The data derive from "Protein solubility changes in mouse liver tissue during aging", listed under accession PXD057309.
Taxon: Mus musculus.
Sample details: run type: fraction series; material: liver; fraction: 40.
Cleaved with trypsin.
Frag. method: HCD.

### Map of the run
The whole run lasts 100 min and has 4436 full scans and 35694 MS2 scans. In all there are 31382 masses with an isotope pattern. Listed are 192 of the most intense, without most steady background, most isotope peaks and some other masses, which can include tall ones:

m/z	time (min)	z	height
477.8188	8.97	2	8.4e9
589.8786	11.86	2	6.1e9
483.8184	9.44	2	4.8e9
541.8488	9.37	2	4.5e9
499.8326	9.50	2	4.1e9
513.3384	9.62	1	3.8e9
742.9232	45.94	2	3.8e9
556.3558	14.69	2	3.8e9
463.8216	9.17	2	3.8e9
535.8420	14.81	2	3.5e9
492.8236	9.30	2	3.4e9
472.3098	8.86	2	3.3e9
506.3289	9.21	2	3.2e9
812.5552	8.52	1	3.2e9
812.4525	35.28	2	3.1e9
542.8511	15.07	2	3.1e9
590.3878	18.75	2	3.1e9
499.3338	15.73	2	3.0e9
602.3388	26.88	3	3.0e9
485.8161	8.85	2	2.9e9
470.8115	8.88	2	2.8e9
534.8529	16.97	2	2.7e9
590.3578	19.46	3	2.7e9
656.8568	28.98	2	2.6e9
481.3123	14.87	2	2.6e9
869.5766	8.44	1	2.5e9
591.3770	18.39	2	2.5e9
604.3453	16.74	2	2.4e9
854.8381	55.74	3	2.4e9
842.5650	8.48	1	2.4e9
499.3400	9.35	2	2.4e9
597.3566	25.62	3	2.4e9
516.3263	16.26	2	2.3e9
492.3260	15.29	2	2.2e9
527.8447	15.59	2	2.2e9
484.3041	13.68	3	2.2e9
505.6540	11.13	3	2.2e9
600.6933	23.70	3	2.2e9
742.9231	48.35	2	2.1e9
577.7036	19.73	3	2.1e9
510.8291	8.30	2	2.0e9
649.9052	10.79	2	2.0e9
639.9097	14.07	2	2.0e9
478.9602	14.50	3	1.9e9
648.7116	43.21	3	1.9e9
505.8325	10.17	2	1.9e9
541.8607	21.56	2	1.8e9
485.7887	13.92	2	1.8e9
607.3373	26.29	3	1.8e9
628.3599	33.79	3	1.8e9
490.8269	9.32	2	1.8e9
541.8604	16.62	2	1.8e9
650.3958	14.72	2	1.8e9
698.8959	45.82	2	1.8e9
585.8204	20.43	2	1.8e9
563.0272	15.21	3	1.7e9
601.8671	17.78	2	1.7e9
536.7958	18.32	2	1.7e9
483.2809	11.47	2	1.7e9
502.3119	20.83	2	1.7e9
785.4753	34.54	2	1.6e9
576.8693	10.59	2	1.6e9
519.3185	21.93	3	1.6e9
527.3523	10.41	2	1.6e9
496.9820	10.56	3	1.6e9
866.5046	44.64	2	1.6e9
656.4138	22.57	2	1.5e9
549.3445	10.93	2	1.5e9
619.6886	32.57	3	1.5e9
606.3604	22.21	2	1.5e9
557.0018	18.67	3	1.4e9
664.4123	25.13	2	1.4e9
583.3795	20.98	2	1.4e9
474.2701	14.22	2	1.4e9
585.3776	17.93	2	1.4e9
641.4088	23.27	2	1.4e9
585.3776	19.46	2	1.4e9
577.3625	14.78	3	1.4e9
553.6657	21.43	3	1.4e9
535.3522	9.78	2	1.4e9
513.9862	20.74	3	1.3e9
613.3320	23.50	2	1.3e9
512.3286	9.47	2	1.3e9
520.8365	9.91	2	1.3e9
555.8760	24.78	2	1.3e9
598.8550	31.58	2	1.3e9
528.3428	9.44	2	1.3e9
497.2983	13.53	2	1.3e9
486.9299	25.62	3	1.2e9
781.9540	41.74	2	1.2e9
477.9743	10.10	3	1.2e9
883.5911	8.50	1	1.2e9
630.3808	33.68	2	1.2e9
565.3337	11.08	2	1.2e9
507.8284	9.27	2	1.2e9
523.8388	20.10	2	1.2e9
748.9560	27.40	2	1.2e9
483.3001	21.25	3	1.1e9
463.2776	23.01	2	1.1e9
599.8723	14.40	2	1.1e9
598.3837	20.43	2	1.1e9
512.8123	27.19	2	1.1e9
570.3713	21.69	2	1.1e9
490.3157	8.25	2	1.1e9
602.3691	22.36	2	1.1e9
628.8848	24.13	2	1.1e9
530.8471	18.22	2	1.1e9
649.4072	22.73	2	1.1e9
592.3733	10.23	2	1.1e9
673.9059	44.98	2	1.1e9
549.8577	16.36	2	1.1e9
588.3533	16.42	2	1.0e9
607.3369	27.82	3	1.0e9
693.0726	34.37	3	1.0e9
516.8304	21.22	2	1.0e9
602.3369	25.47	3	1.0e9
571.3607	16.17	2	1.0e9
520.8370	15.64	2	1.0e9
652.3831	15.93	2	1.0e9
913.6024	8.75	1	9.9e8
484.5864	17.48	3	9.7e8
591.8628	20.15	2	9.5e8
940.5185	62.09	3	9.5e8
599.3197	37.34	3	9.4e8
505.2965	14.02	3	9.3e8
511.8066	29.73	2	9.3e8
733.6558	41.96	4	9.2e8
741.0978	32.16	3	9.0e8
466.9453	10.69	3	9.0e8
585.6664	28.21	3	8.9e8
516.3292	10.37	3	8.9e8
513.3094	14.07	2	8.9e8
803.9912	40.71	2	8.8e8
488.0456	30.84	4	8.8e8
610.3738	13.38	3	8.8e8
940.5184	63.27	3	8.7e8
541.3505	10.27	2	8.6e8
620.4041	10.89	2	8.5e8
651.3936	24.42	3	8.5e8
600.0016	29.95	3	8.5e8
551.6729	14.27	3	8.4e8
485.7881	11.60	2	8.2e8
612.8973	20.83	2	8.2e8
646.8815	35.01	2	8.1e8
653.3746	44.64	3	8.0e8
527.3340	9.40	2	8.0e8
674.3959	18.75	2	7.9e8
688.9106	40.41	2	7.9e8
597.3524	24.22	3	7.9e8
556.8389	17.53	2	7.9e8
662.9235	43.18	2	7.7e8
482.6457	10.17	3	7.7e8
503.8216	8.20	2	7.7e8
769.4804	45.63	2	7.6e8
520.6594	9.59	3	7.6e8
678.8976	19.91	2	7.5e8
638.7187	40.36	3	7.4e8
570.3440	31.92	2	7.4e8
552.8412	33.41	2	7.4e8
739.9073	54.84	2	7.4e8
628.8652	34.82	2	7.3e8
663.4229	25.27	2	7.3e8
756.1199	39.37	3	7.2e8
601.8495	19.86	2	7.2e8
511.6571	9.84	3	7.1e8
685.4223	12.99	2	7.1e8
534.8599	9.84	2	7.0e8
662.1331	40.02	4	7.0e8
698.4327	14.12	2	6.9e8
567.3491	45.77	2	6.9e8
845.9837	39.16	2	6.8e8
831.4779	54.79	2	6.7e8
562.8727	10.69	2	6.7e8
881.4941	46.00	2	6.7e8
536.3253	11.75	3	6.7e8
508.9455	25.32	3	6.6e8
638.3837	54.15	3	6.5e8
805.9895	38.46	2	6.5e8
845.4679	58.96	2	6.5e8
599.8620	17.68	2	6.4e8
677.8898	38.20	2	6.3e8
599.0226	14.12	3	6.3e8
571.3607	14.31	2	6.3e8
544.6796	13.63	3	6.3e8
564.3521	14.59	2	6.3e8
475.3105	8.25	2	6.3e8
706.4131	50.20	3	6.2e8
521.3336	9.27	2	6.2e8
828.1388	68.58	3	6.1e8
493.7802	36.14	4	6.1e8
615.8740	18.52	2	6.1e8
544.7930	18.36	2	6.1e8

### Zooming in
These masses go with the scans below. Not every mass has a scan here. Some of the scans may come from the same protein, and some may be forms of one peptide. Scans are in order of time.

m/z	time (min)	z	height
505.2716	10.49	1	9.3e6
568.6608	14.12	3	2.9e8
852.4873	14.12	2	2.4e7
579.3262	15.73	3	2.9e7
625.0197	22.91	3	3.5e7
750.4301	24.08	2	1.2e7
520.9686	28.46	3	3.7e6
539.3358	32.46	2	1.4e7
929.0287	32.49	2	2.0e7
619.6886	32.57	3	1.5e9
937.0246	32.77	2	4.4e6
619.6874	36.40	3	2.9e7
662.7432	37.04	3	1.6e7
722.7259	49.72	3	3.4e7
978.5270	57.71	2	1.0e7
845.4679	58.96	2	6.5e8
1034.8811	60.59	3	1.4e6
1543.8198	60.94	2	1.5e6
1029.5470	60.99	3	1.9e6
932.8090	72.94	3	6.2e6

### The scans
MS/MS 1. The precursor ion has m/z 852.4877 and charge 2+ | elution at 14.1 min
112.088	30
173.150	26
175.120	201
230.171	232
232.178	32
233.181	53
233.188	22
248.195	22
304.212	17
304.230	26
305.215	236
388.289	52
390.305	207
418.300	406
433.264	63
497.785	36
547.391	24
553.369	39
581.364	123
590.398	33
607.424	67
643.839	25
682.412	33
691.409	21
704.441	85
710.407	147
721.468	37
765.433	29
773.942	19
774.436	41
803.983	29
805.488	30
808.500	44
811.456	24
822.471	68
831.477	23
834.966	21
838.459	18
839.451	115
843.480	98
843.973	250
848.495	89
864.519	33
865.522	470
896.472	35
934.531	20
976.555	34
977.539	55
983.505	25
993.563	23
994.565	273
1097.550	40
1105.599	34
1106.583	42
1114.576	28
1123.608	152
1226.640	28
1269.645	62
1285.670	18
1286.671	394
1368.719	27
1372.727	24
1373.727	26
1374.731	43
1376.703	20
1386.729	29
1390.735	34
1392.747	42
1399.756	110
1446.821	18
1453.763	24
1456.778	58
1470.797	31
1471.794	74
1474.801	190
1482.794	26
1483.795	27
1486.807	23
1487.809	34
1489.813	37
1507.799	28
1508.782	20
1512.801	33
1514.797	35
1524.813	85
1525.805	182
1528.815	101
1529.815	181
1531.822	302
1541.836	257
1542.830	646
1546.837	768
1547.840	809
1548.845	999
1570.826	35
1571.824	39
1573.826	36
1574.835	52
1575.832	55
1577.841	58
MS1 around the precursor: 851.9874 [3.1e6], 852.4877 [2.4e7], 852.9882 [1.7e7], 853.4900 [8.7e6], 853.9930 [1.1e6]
Interpreted peaks:
y1+ 175.12
y2+ 607.42
y3+ 721.47
y4+ 808.50
y5+ 865.52
y5++ 433.26
y6+ 994.57
y6++ 497.79
y7+ 1123.61
y8+ 1286.67
y8++ 643.84
b1+ 418.30
b2+ 581.36
b3+ 710.41
b4+ 839.45
b5+ 896.47
b6+ 983.51
b7+ 1097.55
b8++ 765.43
y2-NH3+ 590.40
y3-NH3+ 704.44
y5-NH3+ 848.50
y6-H2O+ 976.56
y6-NH3+ 977.54
y7-H2O+ 1105.60
y7-NH3+ 1106.58
y8-NH3+ 1269.65
a1+ 390.31
a2+ 553.37
a3+ 682.41
a4+ 811.46
prec-H2O++ 843.48
prec-NH3++ 843.97
int(GSNK[TMTpro]) 691.41
imm R-NH3 112.09
cleaved tag 305.22
Match: [TMTpro]-LYEEGSNK[TMTpro]R (confident, 99%)
Source protein: Proteasome subunit alpha type-3 (Psma3, O70435)

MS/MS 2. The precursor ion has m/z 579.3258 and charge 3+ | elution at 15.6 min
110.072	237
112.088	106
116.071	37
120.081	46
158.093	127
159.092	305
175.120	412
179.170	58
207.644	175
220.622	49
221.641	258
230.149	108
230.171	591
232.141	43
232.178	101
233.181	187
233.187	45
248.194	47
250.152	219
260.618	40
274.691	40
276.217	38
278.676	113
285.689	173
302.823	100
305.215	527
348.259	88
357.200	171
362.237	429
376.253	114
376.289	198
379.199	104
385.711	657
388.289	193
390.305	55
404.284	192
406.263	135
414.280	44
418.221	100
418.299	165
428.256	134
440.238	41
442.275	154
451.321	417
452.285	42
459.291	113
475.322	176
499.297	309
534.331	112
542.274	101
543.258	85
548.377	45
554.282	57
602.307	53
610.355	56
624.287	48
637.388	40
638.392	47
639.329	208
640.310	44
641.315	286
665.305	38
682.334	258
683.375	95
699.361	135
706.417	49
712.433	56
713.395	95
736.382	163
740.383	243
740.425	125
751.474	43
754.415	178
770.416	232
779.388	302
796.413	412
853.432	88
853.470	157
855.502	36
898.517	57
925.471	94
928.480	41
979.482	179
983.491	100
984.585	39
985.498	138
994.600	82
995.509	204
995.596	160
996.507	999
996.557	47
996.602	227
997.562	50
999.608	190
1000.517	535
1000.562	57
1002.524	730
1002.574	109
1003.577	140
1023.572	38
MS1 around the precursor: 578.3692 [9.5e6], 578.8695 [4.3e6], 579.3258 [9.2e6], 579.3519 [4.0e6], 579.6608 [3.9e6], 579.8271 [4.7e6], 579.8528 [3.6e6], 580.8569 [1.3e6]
Interpreted peaks:
y1+ 175.12
y4+ 440.24
y4++ 220.62
y5+ 554.28
y6+ 641.32
y7+ 740.38
y8+ 853.47
y10+ 1023.57
b1+ 442.28
b1++ 221.64
b2+ 499.30
b2++ 250.15
b4+ 713.40
b4++ 357.20
b5+ 770.42
b5++ 385.71
y1-NH3+ 158.09
y6-NH3+ 624.29
a1+ 414.28
imm H 110.07
imm R-NH3 112.09
cleaved tag 305.22
Match: [TMTpro]-HGVDGILVSNHGAR (confident, 99%)
Source protein: 2-Hydroxyacid oxidase 1 (Hao1, Q9WU19)

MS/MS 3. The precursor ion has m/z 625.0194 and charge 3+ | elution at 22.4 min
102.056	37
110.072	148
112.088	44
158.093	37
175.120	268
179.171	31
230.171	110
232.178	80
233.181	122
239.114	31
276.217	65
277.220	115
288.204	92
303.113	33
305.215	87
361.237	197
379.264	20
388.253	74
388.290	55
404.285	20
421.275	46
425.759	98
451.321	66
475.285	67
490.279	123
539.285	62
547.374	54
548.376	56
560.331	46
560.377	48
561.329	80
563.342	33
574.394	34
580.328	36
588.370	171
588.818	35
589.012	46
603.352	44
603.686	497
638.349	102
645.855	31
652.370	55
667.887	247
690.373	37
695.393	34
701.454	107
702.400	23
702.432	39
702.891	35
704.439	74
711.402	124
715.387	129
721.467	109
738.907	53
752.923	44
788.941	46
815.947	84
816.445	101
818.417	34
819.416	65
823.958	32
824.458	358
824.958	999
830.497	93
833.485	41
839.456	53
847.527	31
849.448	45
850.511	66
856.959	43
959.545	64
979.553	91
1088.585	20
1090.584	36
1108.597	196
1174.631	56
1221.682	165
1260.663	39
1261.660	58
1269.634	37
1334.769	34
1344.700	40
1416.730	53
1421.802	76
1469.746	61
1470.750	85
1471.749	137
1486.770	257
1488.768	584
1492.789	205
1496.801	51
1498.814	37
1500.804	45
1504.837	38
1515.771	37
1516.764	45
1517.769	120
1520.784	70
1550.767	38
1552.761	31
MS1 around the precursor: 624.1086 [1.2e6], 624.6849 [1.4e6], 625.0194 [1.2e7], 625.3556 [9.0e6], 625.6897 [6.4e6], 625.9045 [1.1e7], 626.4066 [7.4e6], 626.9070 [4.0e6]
Interpreted peaks:
y1+ 175.12
y4+ 721.47
y4++ 361.24
y5+ 850.51
y5++ 425.76
y6+ 979.55
y6++ 490.28
y7+ 1108.60
y8+ 1221.68
y9+ 1334.77
y9++ 667.89
y10+ 1421.80
y10++ 711.40
b2+ 539.29
b3+ 652.37
y1-NH3+ 158.09
y4-NH3+ 704.44
y5-NH3+ 833.49
y7-H2O+ 1090.58
y10-H2O++ 702.40
y10-NH3++ 702.89
b2-CH4SO+ 475.29
b3-CH4SO+ 588.37
b4-CH4SO+ 701.45
b5-CH4SO+ 830.50
b6-CH4SO+ 959.55
b7-CH4SO+ 1088.59
prec-CH4SO+++ 603.69
imm E 102.06
imm R-NH3 112.09
cleaved tag 305.22
Match: [TMTpro]-M[Oxidation]SLIEEEGGK[TMTpro]R (confident, 99%)
Source protein: Glycogen phosphorylase, liver form (Pygl, Q9ET01)

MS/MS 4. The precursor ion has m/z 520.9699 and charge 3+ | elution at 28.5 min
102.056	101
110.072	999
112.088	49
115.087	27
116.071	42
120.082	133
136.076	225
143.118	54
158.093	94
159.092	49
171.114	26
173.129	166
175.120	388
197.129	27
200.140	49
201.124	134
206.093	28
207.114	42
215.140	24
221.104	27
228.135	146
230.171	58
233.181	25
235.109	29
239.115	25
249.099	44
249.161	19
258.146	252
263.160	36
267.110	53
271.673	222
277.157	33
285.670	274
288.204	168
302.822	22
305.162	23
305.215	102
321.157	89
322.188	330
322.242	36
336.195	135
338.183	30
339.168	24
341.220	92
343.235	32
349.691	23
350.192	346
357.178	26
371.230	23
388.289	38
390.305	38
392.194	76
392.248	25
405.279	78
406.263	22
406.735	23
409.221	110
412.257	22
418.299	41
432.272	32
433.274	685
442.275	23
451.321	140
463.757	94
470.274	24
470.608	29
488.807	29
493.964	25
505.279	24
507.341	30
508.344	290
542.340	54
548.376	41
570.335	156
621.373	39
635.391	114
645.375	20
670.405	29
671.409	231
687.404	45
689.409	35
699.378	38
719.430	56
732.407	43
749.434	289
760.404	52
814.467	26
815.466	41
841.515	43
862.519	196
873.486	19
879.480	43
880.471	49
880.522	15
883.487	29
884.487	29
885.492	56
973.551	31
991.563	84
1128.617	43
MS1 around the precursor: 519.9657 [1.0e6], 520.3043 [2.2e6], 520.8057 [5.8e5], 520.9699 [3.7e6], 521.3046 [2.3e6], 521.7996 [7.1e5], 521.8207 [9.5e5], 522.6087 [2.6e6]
Interpreted peaks:
y1+ 175.12
y2+ 338.18
y3+ 409.22
y5+ 635.39
y6+ 749.43
y7+ 862.52
y8+ 991.56
y9+ 1128.62
b1+ 433.27
b2+ 570.34
b2++ 285.67
b3+ 699.38
b3++ 350.19
b4++ 406.74
b5++ 463.76
y1-NH3+ 158.09
y2-NH3+ 321.16
y3-NH3+ 392.19
y4-NH3+ 505.28
y6-NH3+ 732.41
y8-H2O+ 973.55
b2-NH3++ 277.16
a1+ 405.28
a2+ 542.34
int(IN-CO) 200.14
int(AY-CO) 207.11
int(IN) 228.14
int(AY) 235.11
int(HE-CO) 239.12
int(HE-H2O) 249.10
int(HE) 267.11
int(EIN-H2O) 339.17
int(INL) 341.22
int(EIN) 357.18
int(NLIA) 412.26
imm E 102.06
imm H 110.07
imm R-NH3 112.09
imm Y 136.08
cleaved tag 305.22
Match: [TMTpro]-QHEINLIAYR (confident, 99%)
Source protein: WW domain binding protein 1-like (Wbp1l, Q8BGW2)

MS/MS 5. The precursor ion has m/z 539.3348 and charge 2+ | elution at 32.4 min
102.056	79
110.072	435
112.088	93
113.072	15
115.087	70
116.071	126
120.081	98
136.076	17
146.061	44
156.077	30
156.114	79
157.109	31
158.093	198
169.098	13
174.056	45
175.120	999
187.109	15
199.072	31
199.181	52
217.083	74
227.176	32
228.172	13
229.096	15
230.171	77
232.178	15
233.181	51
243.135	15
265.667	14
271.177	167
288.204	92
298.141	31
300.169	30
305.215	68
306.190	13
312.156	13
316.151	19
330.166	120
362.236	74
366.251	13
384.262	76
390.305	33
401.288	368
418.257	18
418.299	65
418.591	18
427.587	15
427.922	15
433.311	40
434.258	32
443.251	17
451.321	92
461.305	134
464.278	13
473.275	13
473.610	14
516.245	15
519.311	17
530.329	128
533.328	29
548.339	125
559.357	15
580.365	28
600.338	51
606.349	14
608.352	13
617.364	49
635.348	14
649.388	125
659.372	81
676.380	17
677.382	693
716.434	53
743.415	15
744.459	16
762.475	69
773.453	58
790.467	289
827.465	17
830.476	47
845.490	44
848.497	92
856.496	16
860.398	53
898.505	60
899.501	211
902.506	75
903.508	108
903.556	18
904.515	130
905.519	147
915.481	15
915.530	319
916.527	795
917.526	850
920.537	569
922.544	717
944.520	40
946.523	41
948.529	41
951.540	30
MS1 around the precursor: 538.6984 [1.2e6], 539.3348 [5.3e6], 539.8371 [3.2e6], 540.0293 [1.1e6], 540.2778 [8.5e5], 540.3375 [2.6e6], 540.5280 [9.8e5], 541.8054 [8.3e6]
Interpreted peaks:
y1+ 175.12
y2+ 288.20
y3+ 401.29
y4+ 530.33
y4++ 265.67
y5+ 617.36
y6+ 716.43
b1+ 362.24
b2+ 461.31
b3+ 548.34
b4+ 677.38
b5+ 790.47
b6+ 903.56
y1-H2O+ 157.11
y1-NH3+ 158.09
y2-NH3+ 271.18
y3-NH3+ 384.26
y5-NH3+ 600.34
b4-H2O+ 659.37
a2+ 433.31
a4+ 649.39
a5+ 762.48
int(VSE-H2O) 298.14
int(SEL-H2O) 312.16
int(VSE) 316.15
int(SEL) 330.17
int(SELL) 443.25
imm E 102.06
imm R-NH3 112.09
cleaved tag 305.22
Match: [TMTpro]-GVSELLR (confident, 99%)
Source protein: KN motif and ankyrin repeat domain-containing protein 3 (Kank3, Q9Z1P7)

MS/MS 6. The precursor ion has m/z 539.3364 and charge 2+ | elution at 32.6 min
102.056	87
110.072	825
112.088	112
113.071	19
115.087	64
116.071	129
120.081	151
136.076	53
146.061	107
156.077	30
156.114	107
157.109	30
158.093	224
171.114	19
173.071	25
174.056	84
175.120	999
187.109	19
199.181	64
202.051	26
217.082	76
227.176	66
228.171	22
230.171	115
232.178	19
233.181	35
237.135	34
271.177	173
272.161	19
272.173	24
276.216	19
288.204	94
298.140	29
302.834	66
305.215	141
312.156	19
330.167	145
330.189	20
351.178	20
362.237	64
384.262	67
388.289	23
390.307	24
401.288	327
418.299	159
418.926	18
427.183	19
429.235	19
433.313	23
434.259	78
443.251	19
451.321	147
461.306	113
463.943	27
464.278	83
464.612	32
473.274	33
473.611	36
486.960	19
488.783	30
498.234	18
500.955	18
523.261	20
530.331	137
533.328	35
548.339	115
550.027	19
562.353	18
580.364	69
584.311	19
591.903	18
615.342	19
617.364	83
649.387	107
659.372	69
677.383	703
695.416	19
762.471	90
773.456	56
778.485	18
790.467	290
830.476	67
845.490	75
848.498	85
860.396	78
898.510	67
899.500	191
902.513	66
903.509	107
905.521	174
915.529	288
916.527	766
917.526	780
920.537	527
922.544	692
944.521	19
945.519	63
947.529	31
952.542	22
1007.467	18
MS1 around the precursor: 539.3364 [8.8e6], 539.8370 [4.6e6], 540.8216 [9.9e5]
Same precursor as scan 5 and at about the same time. Recurring here: that scan's b3+, b4+, b5+, y1+, y2+, y3+, y4+ and y5+.
Interpreted peaks:
y1+ 175.12
y2+ 288.20
y3+ 401.29
y4+ 530.33
y5+ 617.36
b1+ 362.24
b2+ 461.31
b3+ 548.34
b4+ 677.38
b5+ 790.47
y1-H2O+ 157.11
y1-NH3+ 158.09
y2-NH3+ 271.18
y3-NH3+ 384.26
b4-H2O+ 659.37
a2+ 433.31
a4+ 649.39
a5+ 762.47
int(SEL-H2O) 312.16
int(SEL) 330.17
int(VSEL) 429.24
int(SELL) 443.25
imm E 102.06
imm R-NH3 112.09
cleaved tag 305.22
Match: [TMTpro]-GVSELLR (confident, 99%)
Source protein: KN motif and ankyrin repeat domain-containing protein 3 (Kank3, Q9Z1P7)

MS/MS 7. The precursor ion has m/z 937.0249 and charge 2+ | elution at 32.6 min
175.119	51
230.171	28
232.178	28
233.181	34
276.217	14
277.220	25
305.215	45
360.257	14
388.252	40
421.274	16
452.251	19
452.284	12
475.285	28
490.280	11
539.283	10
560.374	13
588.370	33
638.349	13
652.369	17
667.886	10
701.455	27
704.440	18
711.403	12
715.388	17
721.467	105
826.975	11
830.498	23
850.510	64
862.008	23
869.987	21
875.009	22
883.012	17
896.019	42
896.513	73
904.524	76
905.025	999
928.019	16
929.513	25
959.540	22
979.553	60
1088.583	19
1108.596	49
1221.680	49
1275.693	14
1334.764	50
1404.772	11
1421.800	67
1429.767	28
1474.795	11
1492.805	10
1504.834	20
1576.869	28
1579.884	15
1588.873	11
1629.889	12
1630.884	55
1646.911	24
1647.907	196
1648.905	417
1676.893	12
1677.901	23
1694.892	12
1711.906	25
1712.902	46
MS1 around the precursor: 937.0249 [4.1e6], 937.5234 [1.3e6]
Same neutral mass as scan 3, at another charge, but 10 min later. Recurring here: scan 3's y6+, y6++, y7+, y8+, y9+, y9++, y10+ and y10++.
Interpreted peaks:
y1+ 175.12
y4+ 721.47
y5+ 850.51
y6+ 979.55
y6++ 490.28
y7+ 1108.60
y8+ 1221.68
y9+ 1334.76
y9++ 667.89
y10+ 1421.80
y10++ 711.40
b1+ 452.25
b2+ 539.28
b3+ 652.37
y4-NH3+ 704.44
y10-NH3+ 1404.77
b2-CH4SO+ 475.29
b3-CH4SO+ 588.37
b4-CH4SO+ 701.46
b5-CH4SO+ 830.50
b6-CH4SO+ 959.54
b7-CH4SO+ 1088.58
prec-CH4SO++ 905.03
prec-H2O++ 928.02
cleaved tag 305.22
Match: [TMTpro]-M[Oxidation]SLIEEEGGK[TMTpro]R (confident, 99%)
Source protein: Glycogen phosphorylase, liver form (Pygl, Q9ET01)

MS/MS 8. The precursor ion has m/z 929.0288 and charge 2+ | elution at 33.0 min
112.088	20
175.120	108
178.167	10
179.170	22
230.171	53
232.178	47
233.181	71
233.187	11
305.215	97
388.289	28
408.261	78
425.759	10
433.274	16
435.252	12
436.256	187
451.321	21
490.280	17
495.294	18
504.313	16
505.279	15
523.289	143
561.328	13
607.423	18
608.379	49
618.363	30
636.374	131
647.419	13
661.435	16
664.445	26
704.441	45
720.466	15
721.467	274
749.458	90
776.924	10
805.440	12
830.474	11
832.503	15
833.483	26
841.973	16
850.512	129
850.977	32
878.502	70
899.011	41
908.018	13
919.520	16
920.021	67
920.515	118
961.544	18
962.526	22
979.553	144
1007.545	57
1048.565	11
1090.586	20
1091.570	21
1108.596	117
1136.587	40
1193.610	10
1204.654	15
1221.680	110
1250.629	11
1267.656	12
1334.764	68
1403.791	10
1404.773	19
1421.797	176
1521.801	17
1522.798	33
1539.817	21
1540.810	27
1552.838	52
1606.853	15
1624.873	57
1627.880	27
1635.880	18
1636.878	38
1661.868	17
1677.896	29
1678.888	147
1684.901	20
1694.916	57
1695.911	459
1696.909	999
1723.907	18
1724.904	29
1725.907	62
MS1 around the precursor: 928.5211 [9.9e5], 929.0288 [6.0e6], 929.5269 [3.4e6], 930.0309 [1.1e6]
Against scan 7, this peptide measures about 15.99 Da lighter. Recurring here: scan 7's y4+, y5+, y6+, y6++, y7+, y8+, y9+ and y10+. Shifted by that mass: scan 7's b1+ to 436.26, b2+ to 523.29, b3+ to 636.37.
Interpreted peaks:
y1+ 175.12
y2+ 607.42
y3+ 664.45
y4+ 721.47
y5+ 850.51
y5++ 425.76
y6+ 979.55
y6++ 490.28
y7+ 1108.60
y8+ 1221.68
y9+ 1334.76
y10+ 1421.80
b1+ 436.26
b2+ 523.29
b3+ 636.37
b4+ 749.46
b5+ 878.50
b6+ 1007.55
b7+ 1136.59
b8+ 1193.61
b9+ 1250.63
b10++ 841.97
y3-NH3+ 647.42
y4-NH3+ 704.44
y5-H2O+ 832.50
y5-NH3+ 833.48
y6-H2O+ 961.54
y6-NH3+ 962.53
y7-H2O+ 1090.59
y7-NH3+ 1091.57
y8-NH3+ 1204.65
y10-H2O+ 1403.79
y10-NH3+ 1404.77
b2-H2O+ 505.28
b3-H2O+ 618.36
a1+ 408.26
a2+ 495.29
a3+ 608.38
prec-H2O++ 920.02
prec-NH3++ 920.52
imm R-NH3 112.09
cleaved tag 305.22
Match: [TMTpro]-MSLIEEEGGK[TMTpro]R (confident, 99%)
Source protein: Glycogen phosphorylase, liver form (Pygl, Q9ET01)

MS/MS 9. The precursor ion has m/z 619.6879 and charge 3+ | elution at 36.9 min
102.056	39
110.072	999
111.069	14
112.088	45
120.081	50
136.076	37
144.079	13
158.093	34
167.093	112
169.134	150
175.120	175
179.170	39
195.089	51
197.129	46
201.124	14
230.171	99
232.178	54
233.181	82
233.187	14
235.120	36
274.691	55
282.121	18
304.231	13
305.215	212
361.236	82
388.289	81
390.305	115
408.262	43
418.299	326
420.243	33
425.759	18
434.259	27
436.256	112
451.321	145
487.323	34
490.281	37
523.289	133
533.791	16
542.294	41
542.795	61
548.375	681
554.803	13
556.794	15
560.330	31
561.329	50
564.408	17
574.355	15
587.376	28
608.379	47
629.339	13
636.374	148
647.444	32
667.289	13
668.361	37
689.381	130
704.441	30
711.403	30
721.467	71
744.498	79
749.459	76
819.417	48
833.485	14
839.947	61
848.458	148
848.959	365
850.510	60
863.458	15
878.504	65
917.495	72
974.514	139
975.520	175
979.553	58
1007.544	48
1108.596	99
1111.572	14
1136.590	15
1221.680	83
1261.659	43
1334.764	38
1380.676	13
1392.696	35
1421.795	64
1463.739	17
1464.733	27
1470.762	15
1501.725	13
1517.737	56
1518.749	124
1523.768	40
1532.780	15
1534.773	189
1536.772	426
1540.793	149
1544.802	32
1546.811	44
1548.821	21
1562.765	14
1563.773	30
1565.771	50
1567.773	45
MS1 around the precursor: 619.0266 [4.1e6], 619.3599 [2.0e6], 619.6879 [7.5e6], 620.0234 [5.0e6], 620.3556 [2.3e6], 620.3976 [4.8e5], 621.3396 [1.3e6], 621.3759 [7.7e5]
The same neutral mass as scan 8, in a different charge state, but 4 min later. The peaks in common include that scan's y5+, y5++, y6+, y6++, y7+, y8+, y9+ and y10+.
Interpreted peaks:
y1+ 175.12
y4+ 721.47
y4++ 361.24
y5+ 850.51
y5++ 425.76
y6+ 979.55
y6++ 490.28
y7+ 1108.60
y7++ 554.80
y8+ 1221.68
y9+ 1334.76
y10+ 1421.80
y10++ 711.40
b1+ 436.26
b2+ 523.29
b3+ 636.37
b4+ 749.46
b5+ 878.50
b6+ 1007.54
b7+ 1136.59
y1-NH3+ 158.09
y4-NH3+ 704.44
y5-NH3+ 833.49
a1+ 408.26
a3+ 608.38
imm E 102.06
imm R-NH3 112.09
cleaved tag 305.22
Match: [TMTpro]-MSLIEEEGGK[TMTpro]R (confident, 99%)
Source protein: Glycogen phosphorylase, liver form (Pygl, Q9ET01)

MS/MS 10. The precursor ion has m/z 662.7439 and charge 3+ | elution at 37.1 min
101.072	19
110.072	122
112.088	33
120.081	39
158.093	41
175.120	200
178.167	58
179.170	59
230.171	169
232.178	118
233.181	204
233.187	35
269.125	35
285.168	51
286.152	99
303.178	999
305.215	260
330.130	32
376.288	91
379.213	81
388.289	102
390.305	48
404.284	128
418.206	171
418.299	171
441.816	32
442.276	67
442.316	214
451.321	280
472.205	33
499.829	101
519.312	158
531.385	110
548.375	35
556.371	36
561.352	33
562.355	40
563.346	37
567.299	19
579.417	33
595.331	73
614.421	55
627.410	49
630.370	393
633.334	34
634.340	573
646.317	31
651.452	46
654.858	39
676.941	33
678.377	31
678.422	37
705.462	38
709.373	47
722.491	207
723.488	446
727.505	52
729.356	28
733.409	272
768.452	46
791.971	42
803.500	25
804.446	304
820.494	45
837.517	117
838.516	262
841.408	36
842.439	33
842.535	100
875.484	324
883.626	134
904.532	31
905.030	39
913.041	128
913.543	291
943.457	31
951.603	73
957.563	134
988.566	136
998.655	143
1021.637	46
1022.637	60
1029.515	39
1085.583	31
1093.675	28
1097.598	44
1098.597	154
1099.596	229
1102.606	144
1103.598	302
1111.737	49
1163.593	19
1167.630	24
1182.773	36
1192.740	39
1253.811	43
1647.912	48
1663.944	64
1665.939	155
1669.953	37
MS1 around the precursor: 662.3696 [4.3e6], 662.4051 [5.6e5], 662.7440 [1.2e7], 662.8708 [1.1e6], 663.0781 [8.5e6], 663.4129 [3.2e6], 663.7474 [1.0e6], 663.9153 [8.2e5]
Interpreted peaks:
y1+ 451.32
y2+ 883.63
y2++ 442.32
y3+ 998.66
y3++ 499.83
y4+ 1111.74
y4++ 556.37
y5+ 1182.77
y6+ 1253.81
y6++ 627.41
y7++ 676.94
y9++ 791.97
b1+ 404.28
b2+ 519.31
b3+ 634.34
b4+ 733.41
b5+ 804.45
b6+ 875.48
b7+ 988.57
b8+ 1103.60
b9++ 768.45
b8-H2O+ 1085.58
a1+ 376.29
int(DDV) 330.13
cleaved tag 305.22
Match: [TMTpro]-VDDVAALDK[TMTpro]K[TMTpro] (confident, 99%)
Source protein: Glycogen phosphorylase, liver form (Pygl, Q9ET01)

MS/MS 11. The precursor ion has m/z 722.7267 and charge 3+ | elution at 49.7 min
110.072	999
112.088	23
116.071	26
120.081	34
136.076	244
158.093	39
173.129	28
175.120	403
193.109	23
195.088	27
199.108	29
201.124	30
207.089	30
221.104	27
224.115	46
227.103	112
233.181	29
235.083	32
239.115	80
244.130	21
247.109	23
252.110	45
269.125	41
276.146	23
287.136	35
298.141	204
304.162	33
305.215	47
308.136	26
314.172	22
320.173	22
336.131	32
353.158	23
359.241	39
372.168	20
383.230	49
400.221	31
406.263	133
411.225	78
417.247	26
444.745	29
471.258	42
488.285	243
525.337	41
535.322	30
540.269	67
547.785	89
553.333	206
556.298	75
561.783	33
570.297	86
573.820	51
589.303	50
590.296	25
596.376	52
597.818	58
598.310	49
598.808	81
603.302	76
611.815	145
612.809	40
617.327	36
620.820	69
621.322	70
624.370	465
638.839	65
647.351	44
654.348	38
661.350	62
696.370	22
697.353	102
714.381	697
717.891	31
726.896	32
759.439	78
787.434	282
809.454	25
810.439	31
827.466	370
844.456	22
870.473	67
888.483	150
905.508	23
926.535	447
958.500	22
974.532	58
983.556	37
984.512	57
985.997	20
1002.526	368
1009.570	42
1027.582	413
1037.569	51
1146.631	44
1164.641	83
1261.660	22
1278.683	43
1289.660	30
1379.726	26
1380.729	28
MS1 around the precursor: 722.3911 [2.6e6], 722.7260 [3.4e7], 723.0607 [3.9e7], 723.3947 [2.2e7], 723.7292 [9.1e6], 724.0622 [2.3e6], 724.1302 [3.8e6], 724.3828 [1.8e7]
Interpreted peaks:
y1+ 175.12
y2+ 304.16
y3+ 417.25
y4+ 488.29
y5+ 617.33
y6+ 714.38
y7+ 827.47
y8+ 926.54
y9+ 1027.58
y10+ 1164.64
y11+ 1278.68
y12+ 1379.73
b1+ 406.26
b2+ 553.33
b3+ 624.37
b4+ 787.43
b5+ 888.48
b6+ 1002.53
b7++ 570.30
b8++ 620.82
b10++ 726.90
y1-NH3+ 158.09
y2-NH3+ 287.14
y3-NH3+ 400.22
y4-NH3+ 471.26
y6-H2O+ 696.37
y6-NH3+ 697.35
y7-H2O+ 809.45
y7-NH3+ 810.44
y9-H2O+ 1009.57
y10-H2O+ 1146.63
y10-H2O++ 573.82
y11-NH3+ 1261.66
b2-H2O+ 535.32
b5-H2O+ 870.47
b6-H2O+ 984.51
b7-NH3++ 561.78
b8-H2O++ 611.82
b9-H2O++ 661.35
b10-H2O++ 717.89
a2+ 525.34
a3+ 596.38
a4+ 759.44
a6+ 974.53
int(TV-CO) 173.13
int(PE-CO) 199.11
int(TV) 201.12
int(HT-H2O) 221.10
int(NH-CO) 224.12
int(PE) 227.10
int(HT) 239.12
int(NH) 252.11
int(PEA) 298.14
int(EAL) 314.17
int(TNH) 353.16
int(LPEA) 411.23
int(PEALE) 540.27
imm H 110.07
imm R-NH3 112.09
imm F 120.08
imm Y 136.08
cleaved tag 305.22
b8++ 13C 621.32
y12+ 13C 1380.73
Match: [TMTpro]-TFAYTNHTVLPEALER (confident, 99%)
Source protein: Glycogen phosphorylase, liver form (Pygl, Q9ET01)

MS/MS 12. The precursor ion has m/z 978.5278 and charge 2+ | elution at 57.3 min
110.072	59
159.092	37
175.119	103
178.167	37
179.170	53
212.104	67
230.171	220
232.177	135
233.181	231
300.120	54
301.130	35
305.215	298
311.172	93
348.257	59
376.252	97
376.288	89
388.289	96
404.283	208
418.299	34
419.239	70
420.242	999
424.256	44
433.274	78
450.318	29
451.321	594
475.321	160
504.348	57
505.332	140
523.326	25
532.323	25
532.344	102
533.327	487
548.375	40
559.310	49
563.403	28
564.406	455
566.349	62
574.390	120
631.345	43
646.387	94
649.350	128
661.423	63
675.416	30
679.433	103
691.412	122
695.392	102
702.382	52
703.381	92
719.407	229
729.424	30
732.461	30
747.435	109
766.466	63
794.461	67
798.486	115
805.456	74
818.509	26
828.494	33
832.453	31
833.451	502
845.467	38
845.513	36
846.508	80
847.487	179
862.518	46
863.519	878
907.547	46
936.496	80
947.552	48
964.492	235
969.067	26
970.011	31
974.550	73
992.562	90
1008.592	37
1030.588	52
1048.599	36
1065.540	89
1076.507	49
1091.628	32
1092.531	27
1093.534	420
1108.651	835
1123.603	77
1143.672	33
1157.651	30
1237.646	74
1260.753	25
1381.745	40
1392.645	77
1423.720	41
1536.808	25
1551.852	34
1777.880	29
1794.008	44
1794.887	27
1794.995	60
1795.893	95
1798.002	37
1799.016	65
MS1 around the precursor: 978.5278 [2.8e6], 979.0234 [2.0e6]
Interpreted peaks:
y1+ 451.32
y2+ 564.41
y3+ 679.43
y4+ 766.47
y5+ 863.52
y6+ 992.56
y7+ 1123.60
y8+ 1237.65
y9+ 1423.72
y10+ 1536.81
b1+ 420.24
b2+ 533.33
b3+ 719.41
b4+ 833.45
b5+ 964.49
b6+ 1093.53
b9+ 1392.65
y3-H2O+ 661.42
y5-H2O+ 845.51
y6-H2O+ 974.55
b6-NH3+ 1076.51
a2+ 505.33
a3+ 691.41
a4+ 805.46
a5+ 936.50
a6+ 1065.54
prec-NH3++ 970.01
int(PSD) 300.12
int(WN) 301.13
imm W 159.09
cleaved tag 305.22
Match: [TMTpro]-DIWNMEPSDLK[TMTpro] (confident, 99%)
Source protein: Glycogen phosphorylase, liver form (Pygl, Q9ET01)

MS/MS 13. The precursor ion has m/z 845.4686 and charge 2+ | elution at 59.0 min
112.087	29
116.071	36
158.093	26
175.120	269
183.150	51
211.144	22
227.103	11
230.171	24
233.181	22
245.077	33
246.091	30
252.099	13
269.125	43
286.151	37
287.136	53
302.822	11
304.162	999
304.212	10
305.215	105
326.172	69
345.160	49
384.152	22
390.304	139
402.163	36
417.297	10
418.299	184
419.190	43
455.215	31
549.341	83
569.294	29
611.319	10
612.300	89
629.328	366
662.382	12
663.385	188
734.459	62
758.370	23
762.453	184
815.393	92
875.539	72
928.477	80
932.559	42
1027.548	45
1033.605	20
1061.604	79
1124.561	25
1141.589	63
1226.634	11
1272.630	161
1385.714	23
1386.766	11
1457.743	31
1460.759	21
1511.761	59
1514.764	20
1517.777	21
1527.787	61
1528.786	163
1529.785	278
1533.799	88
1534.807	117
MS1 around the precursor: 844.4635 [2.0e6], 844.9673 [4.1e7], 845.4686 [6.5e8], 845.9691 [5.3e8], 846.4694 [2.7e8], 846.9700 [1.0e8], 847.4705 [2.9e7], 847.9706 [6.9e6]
Interpreted peaks:
y1+ 175.12
y2+ 304.16
y3+ 419.19
y5+ 629.33
y6+ 758.37
y7+ 815.39
y8+ 928.48
y9+ 1027.55
y10+ 1141.59
y11+ 1272.63
b1+ 418.30
b2+ 549.34
b3+ 663.39
b4+ 762.45
b5+ 875.54
b6+ 932.56
b7+ 1061.60
b10+ 1386.77
y1-NH3+ 158.09
y2-H2O+ 286.15
y2-NH3+ 287.14
y3-NH3+ 402.16
y5-H2O+ 611.32
y5-NH3+ 612.30
y10-NH3+ 1124.56
a1+ 390.30
a4+ 734.46
a7+ 1033.61
int(PI-CO) 183.15
int(PI) 211.14
int(EP) 227.10
int(DE) 245.08
int(MN) 246.09
int(PID) 326.17
int(MNV) 345.16
int(EPID) 455.22
imm R-NH3 112.09
cleaved tag 305.22
Match: [TMTpro]-IMNVIGEPIDER (confident, 99%)
Source protein: ATP synthase F(1) complex catalytic subunit beta, mitochondrial (Atp5f1b, P56480)

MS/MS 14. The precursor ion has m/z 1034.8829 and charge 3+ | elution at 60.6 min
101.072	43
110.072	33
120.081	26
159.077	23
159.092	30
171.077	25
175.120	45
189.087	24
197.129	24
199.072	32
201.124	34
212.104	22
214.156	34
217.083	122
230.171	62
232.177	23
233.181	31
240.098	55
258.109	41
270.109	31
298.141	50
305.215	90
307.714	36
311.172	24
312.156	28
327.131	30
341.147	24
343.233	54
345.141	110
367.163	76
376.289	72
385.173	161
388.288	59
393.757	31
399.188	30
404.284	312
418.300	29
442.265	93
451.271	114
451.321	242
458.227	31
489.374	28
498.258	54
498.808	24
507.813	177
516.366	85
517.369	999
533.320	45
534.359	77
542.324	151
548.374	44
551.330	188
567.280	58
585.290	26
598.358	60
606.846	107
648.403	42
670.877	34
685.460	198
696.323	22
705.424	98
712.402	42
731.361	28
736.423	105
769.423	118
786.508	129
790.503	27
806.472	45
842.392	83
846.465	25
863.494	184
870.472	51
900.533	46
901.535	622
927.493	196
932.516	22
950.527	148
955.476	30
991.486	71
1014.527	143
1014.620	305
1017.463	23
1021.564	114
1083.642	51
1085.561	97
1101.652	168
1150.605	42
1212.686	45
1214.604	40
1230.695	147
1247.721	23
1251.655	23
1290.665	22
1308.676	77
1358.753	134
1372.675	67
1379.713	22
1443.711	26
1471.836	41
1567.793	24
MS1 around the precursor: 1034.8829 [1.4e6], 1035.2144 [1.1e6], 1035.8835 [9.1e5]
Interpreted peaks:
y1+ 451.32
y2+ 598.36
y3+ 712.40
y4+ 769.42
y5+ 870.47
y6+ 927.49
y7+ 1014.53
y8+ 1085.56
y9+ 1214.60
y11+ 1372.68
y12+ 1443.71
b1+ 404.28
b2+ 517.37
b4+ 685.46
b5+ 786.51
b6+ 901.54
b7+ 1014.62
b8+ 1101.65
b9+ 1230.70
b10+ 1358.75
b11+ 1471.84
y2-CH4SO+ 534.36
y3-CH4SO+ 648.40
y4-CH4SO+ 705.42
y5-CH4SO+ 806.47
y6-CH4SO+ 863.49
y7-CH4SO+ 950.53
y8-CH4SO+ 1021.56
y9-CH4SO+ 1150.61
y10-CH4SO+ 1251.66
y11-CH4SO+ 1308.68
y12-CH4SO+ 1379.71
y14-CH4SO+ 1567.79
b8-H2O+ 1083.64
b9-H2O+ 1212.69
a1+ 376.29
a2+ 489.37
int(GT) 159.08
int(ST-H2O) 171.08
int(ST) 189.09
int(TD-H2O) 199.07
int(LS) 201.12
int(TD) 217.08
int(EQ-H2O) 240.10
int(EQ) 258.11
int(SEQ-H2O) 327.13
int(SEQ) 345.14
int(PATD) 385.17
int(LSEQ) 458.23
int(PATDL) 498.26
int(PATDLS) 585.29
imm Q 101.07
cleaved tag 305.22
Match: [TMTpro]-VIPATDLSEQISTAGTEASGTGNM[Oxidation]K[TMTpro] (confident, 99%)
Source protein: Glycogen phosphorylase, liver form (Pygl, Q9ET01)

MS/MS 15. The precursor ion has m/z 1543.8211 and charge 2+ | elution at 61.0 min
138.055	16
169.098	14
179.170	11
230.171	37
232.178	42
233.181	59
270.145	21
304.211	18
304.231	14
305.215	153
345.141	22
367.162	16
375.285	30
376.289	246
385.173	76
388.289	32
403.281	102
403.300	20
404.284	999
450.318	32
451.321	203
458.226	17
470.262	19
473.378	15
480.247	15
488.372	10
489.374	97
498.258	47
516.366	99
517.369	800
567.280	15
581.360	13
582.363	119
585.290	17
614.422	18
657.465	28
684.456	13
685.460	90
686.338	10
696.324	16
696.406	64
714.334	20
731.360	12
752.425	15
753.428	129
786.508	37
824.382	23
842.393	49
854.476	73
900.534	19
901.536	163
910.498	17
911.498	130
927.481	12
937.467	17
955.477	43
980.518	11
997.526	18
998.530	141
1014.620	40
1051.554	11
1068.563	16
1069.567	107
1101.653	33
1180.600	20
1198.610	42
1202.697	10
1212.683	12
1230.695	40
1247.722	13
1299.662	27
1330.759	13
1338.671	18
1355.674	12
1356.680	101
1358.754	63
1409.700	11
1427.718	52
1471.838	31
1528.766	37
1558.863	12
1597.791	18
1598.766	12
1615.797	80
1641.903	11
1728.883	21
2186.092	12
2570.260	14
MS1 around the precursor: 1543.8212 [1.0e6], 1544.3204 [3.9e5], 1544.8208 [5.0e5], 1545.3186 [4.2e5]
Against scan 14, the neutral mass is about 16.00 Da lighter. Shared peaks include that scan's b5+, b6+, b7+, b8+, b9+, b10+, b11+ and y1+. Moved by the same mass: scan 14's y2+ to 582.36, y3+ to 696.41, y4+ to 753.43, y5+ to 854.48, y6+ to 911.50.
Interpreted peaks:
y1+ 451.32
y2+ 582.36
y3+ 696.41
y4+ 753.43
y5+ 854.48
y6+ 911.50
y7+ 998.53
y8+ 1069.57
y9+ 1198.61
y10+ 1299.66
y11+ 1356.68
y12+ 1427.72
y13+ 1528.77
y14+ 1615.80
y15+ 1728.88
y19+ 2186.09
y23+ 2570.26
b1+ 404.28
b2+ 517.37
b3+ 614.42
b4+ 685.46
b5+ 786.51
b6+ 901.54
b7+ 1014.62
b8+ 1101.65
b9+ 1230.70
b10+ 1358.75
b11+ 1471.84
b12+ 1558.86
y7-H2O+ 980.52
y8-H2O+ 1051.55
y9-H2O+ 1180.60
y11-H2O+ 1338.67
y12-H2O+ 1409.70
y14-H2O+ 1597.79
y14-NH3+ 1598.77
b9-H2O+ 1212.68
b13-H2O+ 1641.90
a1+ 376.29
a2+ 489.37
a4+ 657.47
a9+ 1202.70
a10+ 1330.76
int(PA) 169.10
int(PAT) 270.15
int(SEQ) 345.14
int(PATD) 385.17
int(LSEQ) 458.23
int(PATDL) 498.26
int(PATDLS) 585.29
cleaved tag 305.22
Match: [TMTpro]-VIPATDLSEQISTAGTEASGTGNMK[TMTpro] (confident, 99%)
Source protein: Glycogen phosphorylase, liver form (Pygl, Q9ET01)

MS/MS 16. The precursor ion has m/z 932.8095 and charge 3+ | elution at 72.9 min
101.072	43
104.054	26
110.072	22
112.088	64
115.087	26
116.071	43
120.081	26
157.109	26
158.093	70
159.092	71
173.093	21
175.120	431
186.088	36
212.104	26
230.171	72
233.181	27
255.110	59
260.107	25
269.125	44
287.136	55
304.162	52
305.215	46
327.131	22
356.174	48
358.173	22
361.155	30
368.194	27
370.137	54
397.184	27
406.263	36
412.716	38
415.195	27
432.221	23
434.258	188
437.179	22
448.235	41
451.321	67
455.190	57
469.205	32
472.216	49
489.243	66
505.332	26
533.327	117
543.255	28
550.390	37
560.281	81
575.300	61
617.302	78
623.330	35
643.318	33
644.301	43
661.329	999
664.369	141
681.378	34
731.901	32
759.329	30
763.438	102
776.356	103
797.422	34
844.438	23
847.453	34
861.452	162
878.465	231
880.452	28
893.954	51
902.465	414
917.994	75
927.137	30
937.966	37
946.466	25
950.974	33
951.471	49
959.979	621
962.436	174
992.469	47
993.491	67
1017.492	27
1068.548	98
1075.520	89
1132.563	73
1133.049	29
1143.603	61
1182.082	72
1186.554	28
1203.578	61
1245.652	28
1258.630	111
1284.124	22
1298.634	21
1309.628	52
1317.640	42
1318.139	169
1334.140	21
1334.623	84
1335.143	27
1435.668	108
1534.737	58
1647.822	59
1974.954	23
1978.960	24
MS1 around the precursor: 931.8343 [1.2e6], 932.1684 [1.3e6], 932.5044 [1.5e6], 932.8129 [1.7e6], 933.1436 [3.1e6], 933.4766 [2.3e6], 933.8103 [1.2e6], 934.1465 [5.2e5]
Interpreted peaks:
y1+ 175.12
y2+ 304.16
y3+ 432.22
y4+ 489.24
y5+ 560.28
y6+ 661.33
y7+ 776.36
y8+ 962.44
y9+ 1075.52
y10+ 1203.58
y11+ 1334.62
y12+ 1435.67
y13+ 1534.74
y14+ 1647.82
y15++ 902.47
y16++ 959.98
y17++ 1017.49
y20++ 1182.08
b1+ 434.26
b2+ 533.33
b3+ 664.37
b4+ 763.44
b5+ 878.47
b6+ 993.49
b7++ 575.30
b9++ 681.38
b10++ 731.90
b11++ 797.42
b12++ 861.45
b13++ 917.99
b15++ 1068.55
y1-H2O+ 157.11
y1-NH3+ 158.09
y2-NH3+ 287.14
y3-NH3+ 415.20
y4-NH3+ 472.22
y5-NH3+ 543.26
y6-H2O+ 643.32
y6-NH3+ 644.30
y7-NH3+ 759.33
y10-NH3+ 1186.55
y15-NH3++ 893.95
y16-H2O++ 950.97
y16-NH3++ 951.47
b8-NH3+ 1245.65
b8-NH3++ 623.33
a1+ 406.26
a2+ 505.33
prec-NH3+++ 927.14
int(TA) 173.09
int(GQ) 186.09
int(MQ) 260.11
int(TAGQ) 358.17
int(TMQ) 361.16
imm Q 101.07
imm M 104.05
imm R-NH3 112.09
imm W 159.09
cleaved tag 305.22
Match: [TMTpro]-EVMVDDRLVTMQIWDTAGQER (confident, 99%)
Source protein: Ras-related protein Rab-7a (Rab7a, P51150)

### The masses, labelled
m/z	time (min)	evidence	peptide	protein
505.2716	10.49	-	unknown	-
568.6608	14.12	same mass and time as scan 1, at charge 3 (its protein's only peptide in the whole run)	[TMTpro]-LYEEGSNK[TMTpro]R	Psma3 (rests on one peptide)
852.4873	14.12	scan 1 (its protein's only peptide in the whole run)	[TMTpro]-LYEEGSNK[TMTpro]R	Psma3 (rests on one peptide)
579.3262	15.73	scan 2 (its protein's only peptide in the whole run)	[TMTpro]-HGVDGILVSNHGAR	Hao1 (rests on one peptide)
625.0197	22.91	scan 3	[TMTpro]-M[Oxidation]SLIEEEGGK[TMTpro]R	Pygl
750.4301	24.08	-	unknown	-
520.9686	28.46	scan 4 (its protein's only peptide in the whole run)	[TMTpro]-QHEINLIAYR	Wbp1l (rests on one peptide)
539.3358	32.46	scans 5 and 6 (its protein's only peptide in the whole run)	[TMTpro]-GVSELLR	Kank3 (rests on one peptide)
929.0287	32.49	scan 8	[TMTpro]-MSLIEEEGGK[TMTpro]R	Pygl
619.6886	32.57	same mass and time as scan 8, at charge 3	[TMTpro]-MSLIEEEGGK[TMTpro]R	Pygl
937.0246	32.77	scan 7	[TMTpro]-M[Oxidation]SLIEEEGGK[TMTpro]R	Pygl
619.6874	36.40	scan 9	[TMTpro]-MSLIEEEGGK[TMTpro]R	Pygl
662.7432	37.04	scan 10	[TMTpro]-VDDVAALDK[TMTpro]K[TMTpro]	Pygl
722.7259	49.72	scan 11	[TMTpro]-TFAYTNHTVLPEALER	Pygl
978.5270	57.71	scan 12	[TMTpro]-DIWNMEPSDLK[TMTpro]	Pygl
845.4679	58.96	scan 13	[TMTpro]-IMNVIGEPIDER	Atp5f1b
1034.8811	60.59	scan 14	[TMTpro]-VIPATDLSEQISTAGTEASGTGNM[Oxidation]K[TMTpro]	Pygl
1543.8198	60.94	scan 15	[TMTpro]-VIPATDLSEQISTAGTEASGTGNMK[TMTpro]	Pygl
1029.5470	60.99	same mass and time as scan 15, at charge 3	[TMTpro]-VIPATDLSEQISTAGTEASGTGNMK[TMTpro]	Pygl
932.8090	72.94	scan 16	[TMTpro]-EVMVDDRLVTMQIWDTAGQER	Rab7a

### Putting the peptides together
- Scans 3, 7, 8, 9, 10, 11, 12, 14 and 15: 5 peptides of Glycogen phosphorylase, liver form (Pygl, Q9ET01). These scans cover residues 372-387, 429-439, 657-681, 716-725 and 824-834 of its 850 residues.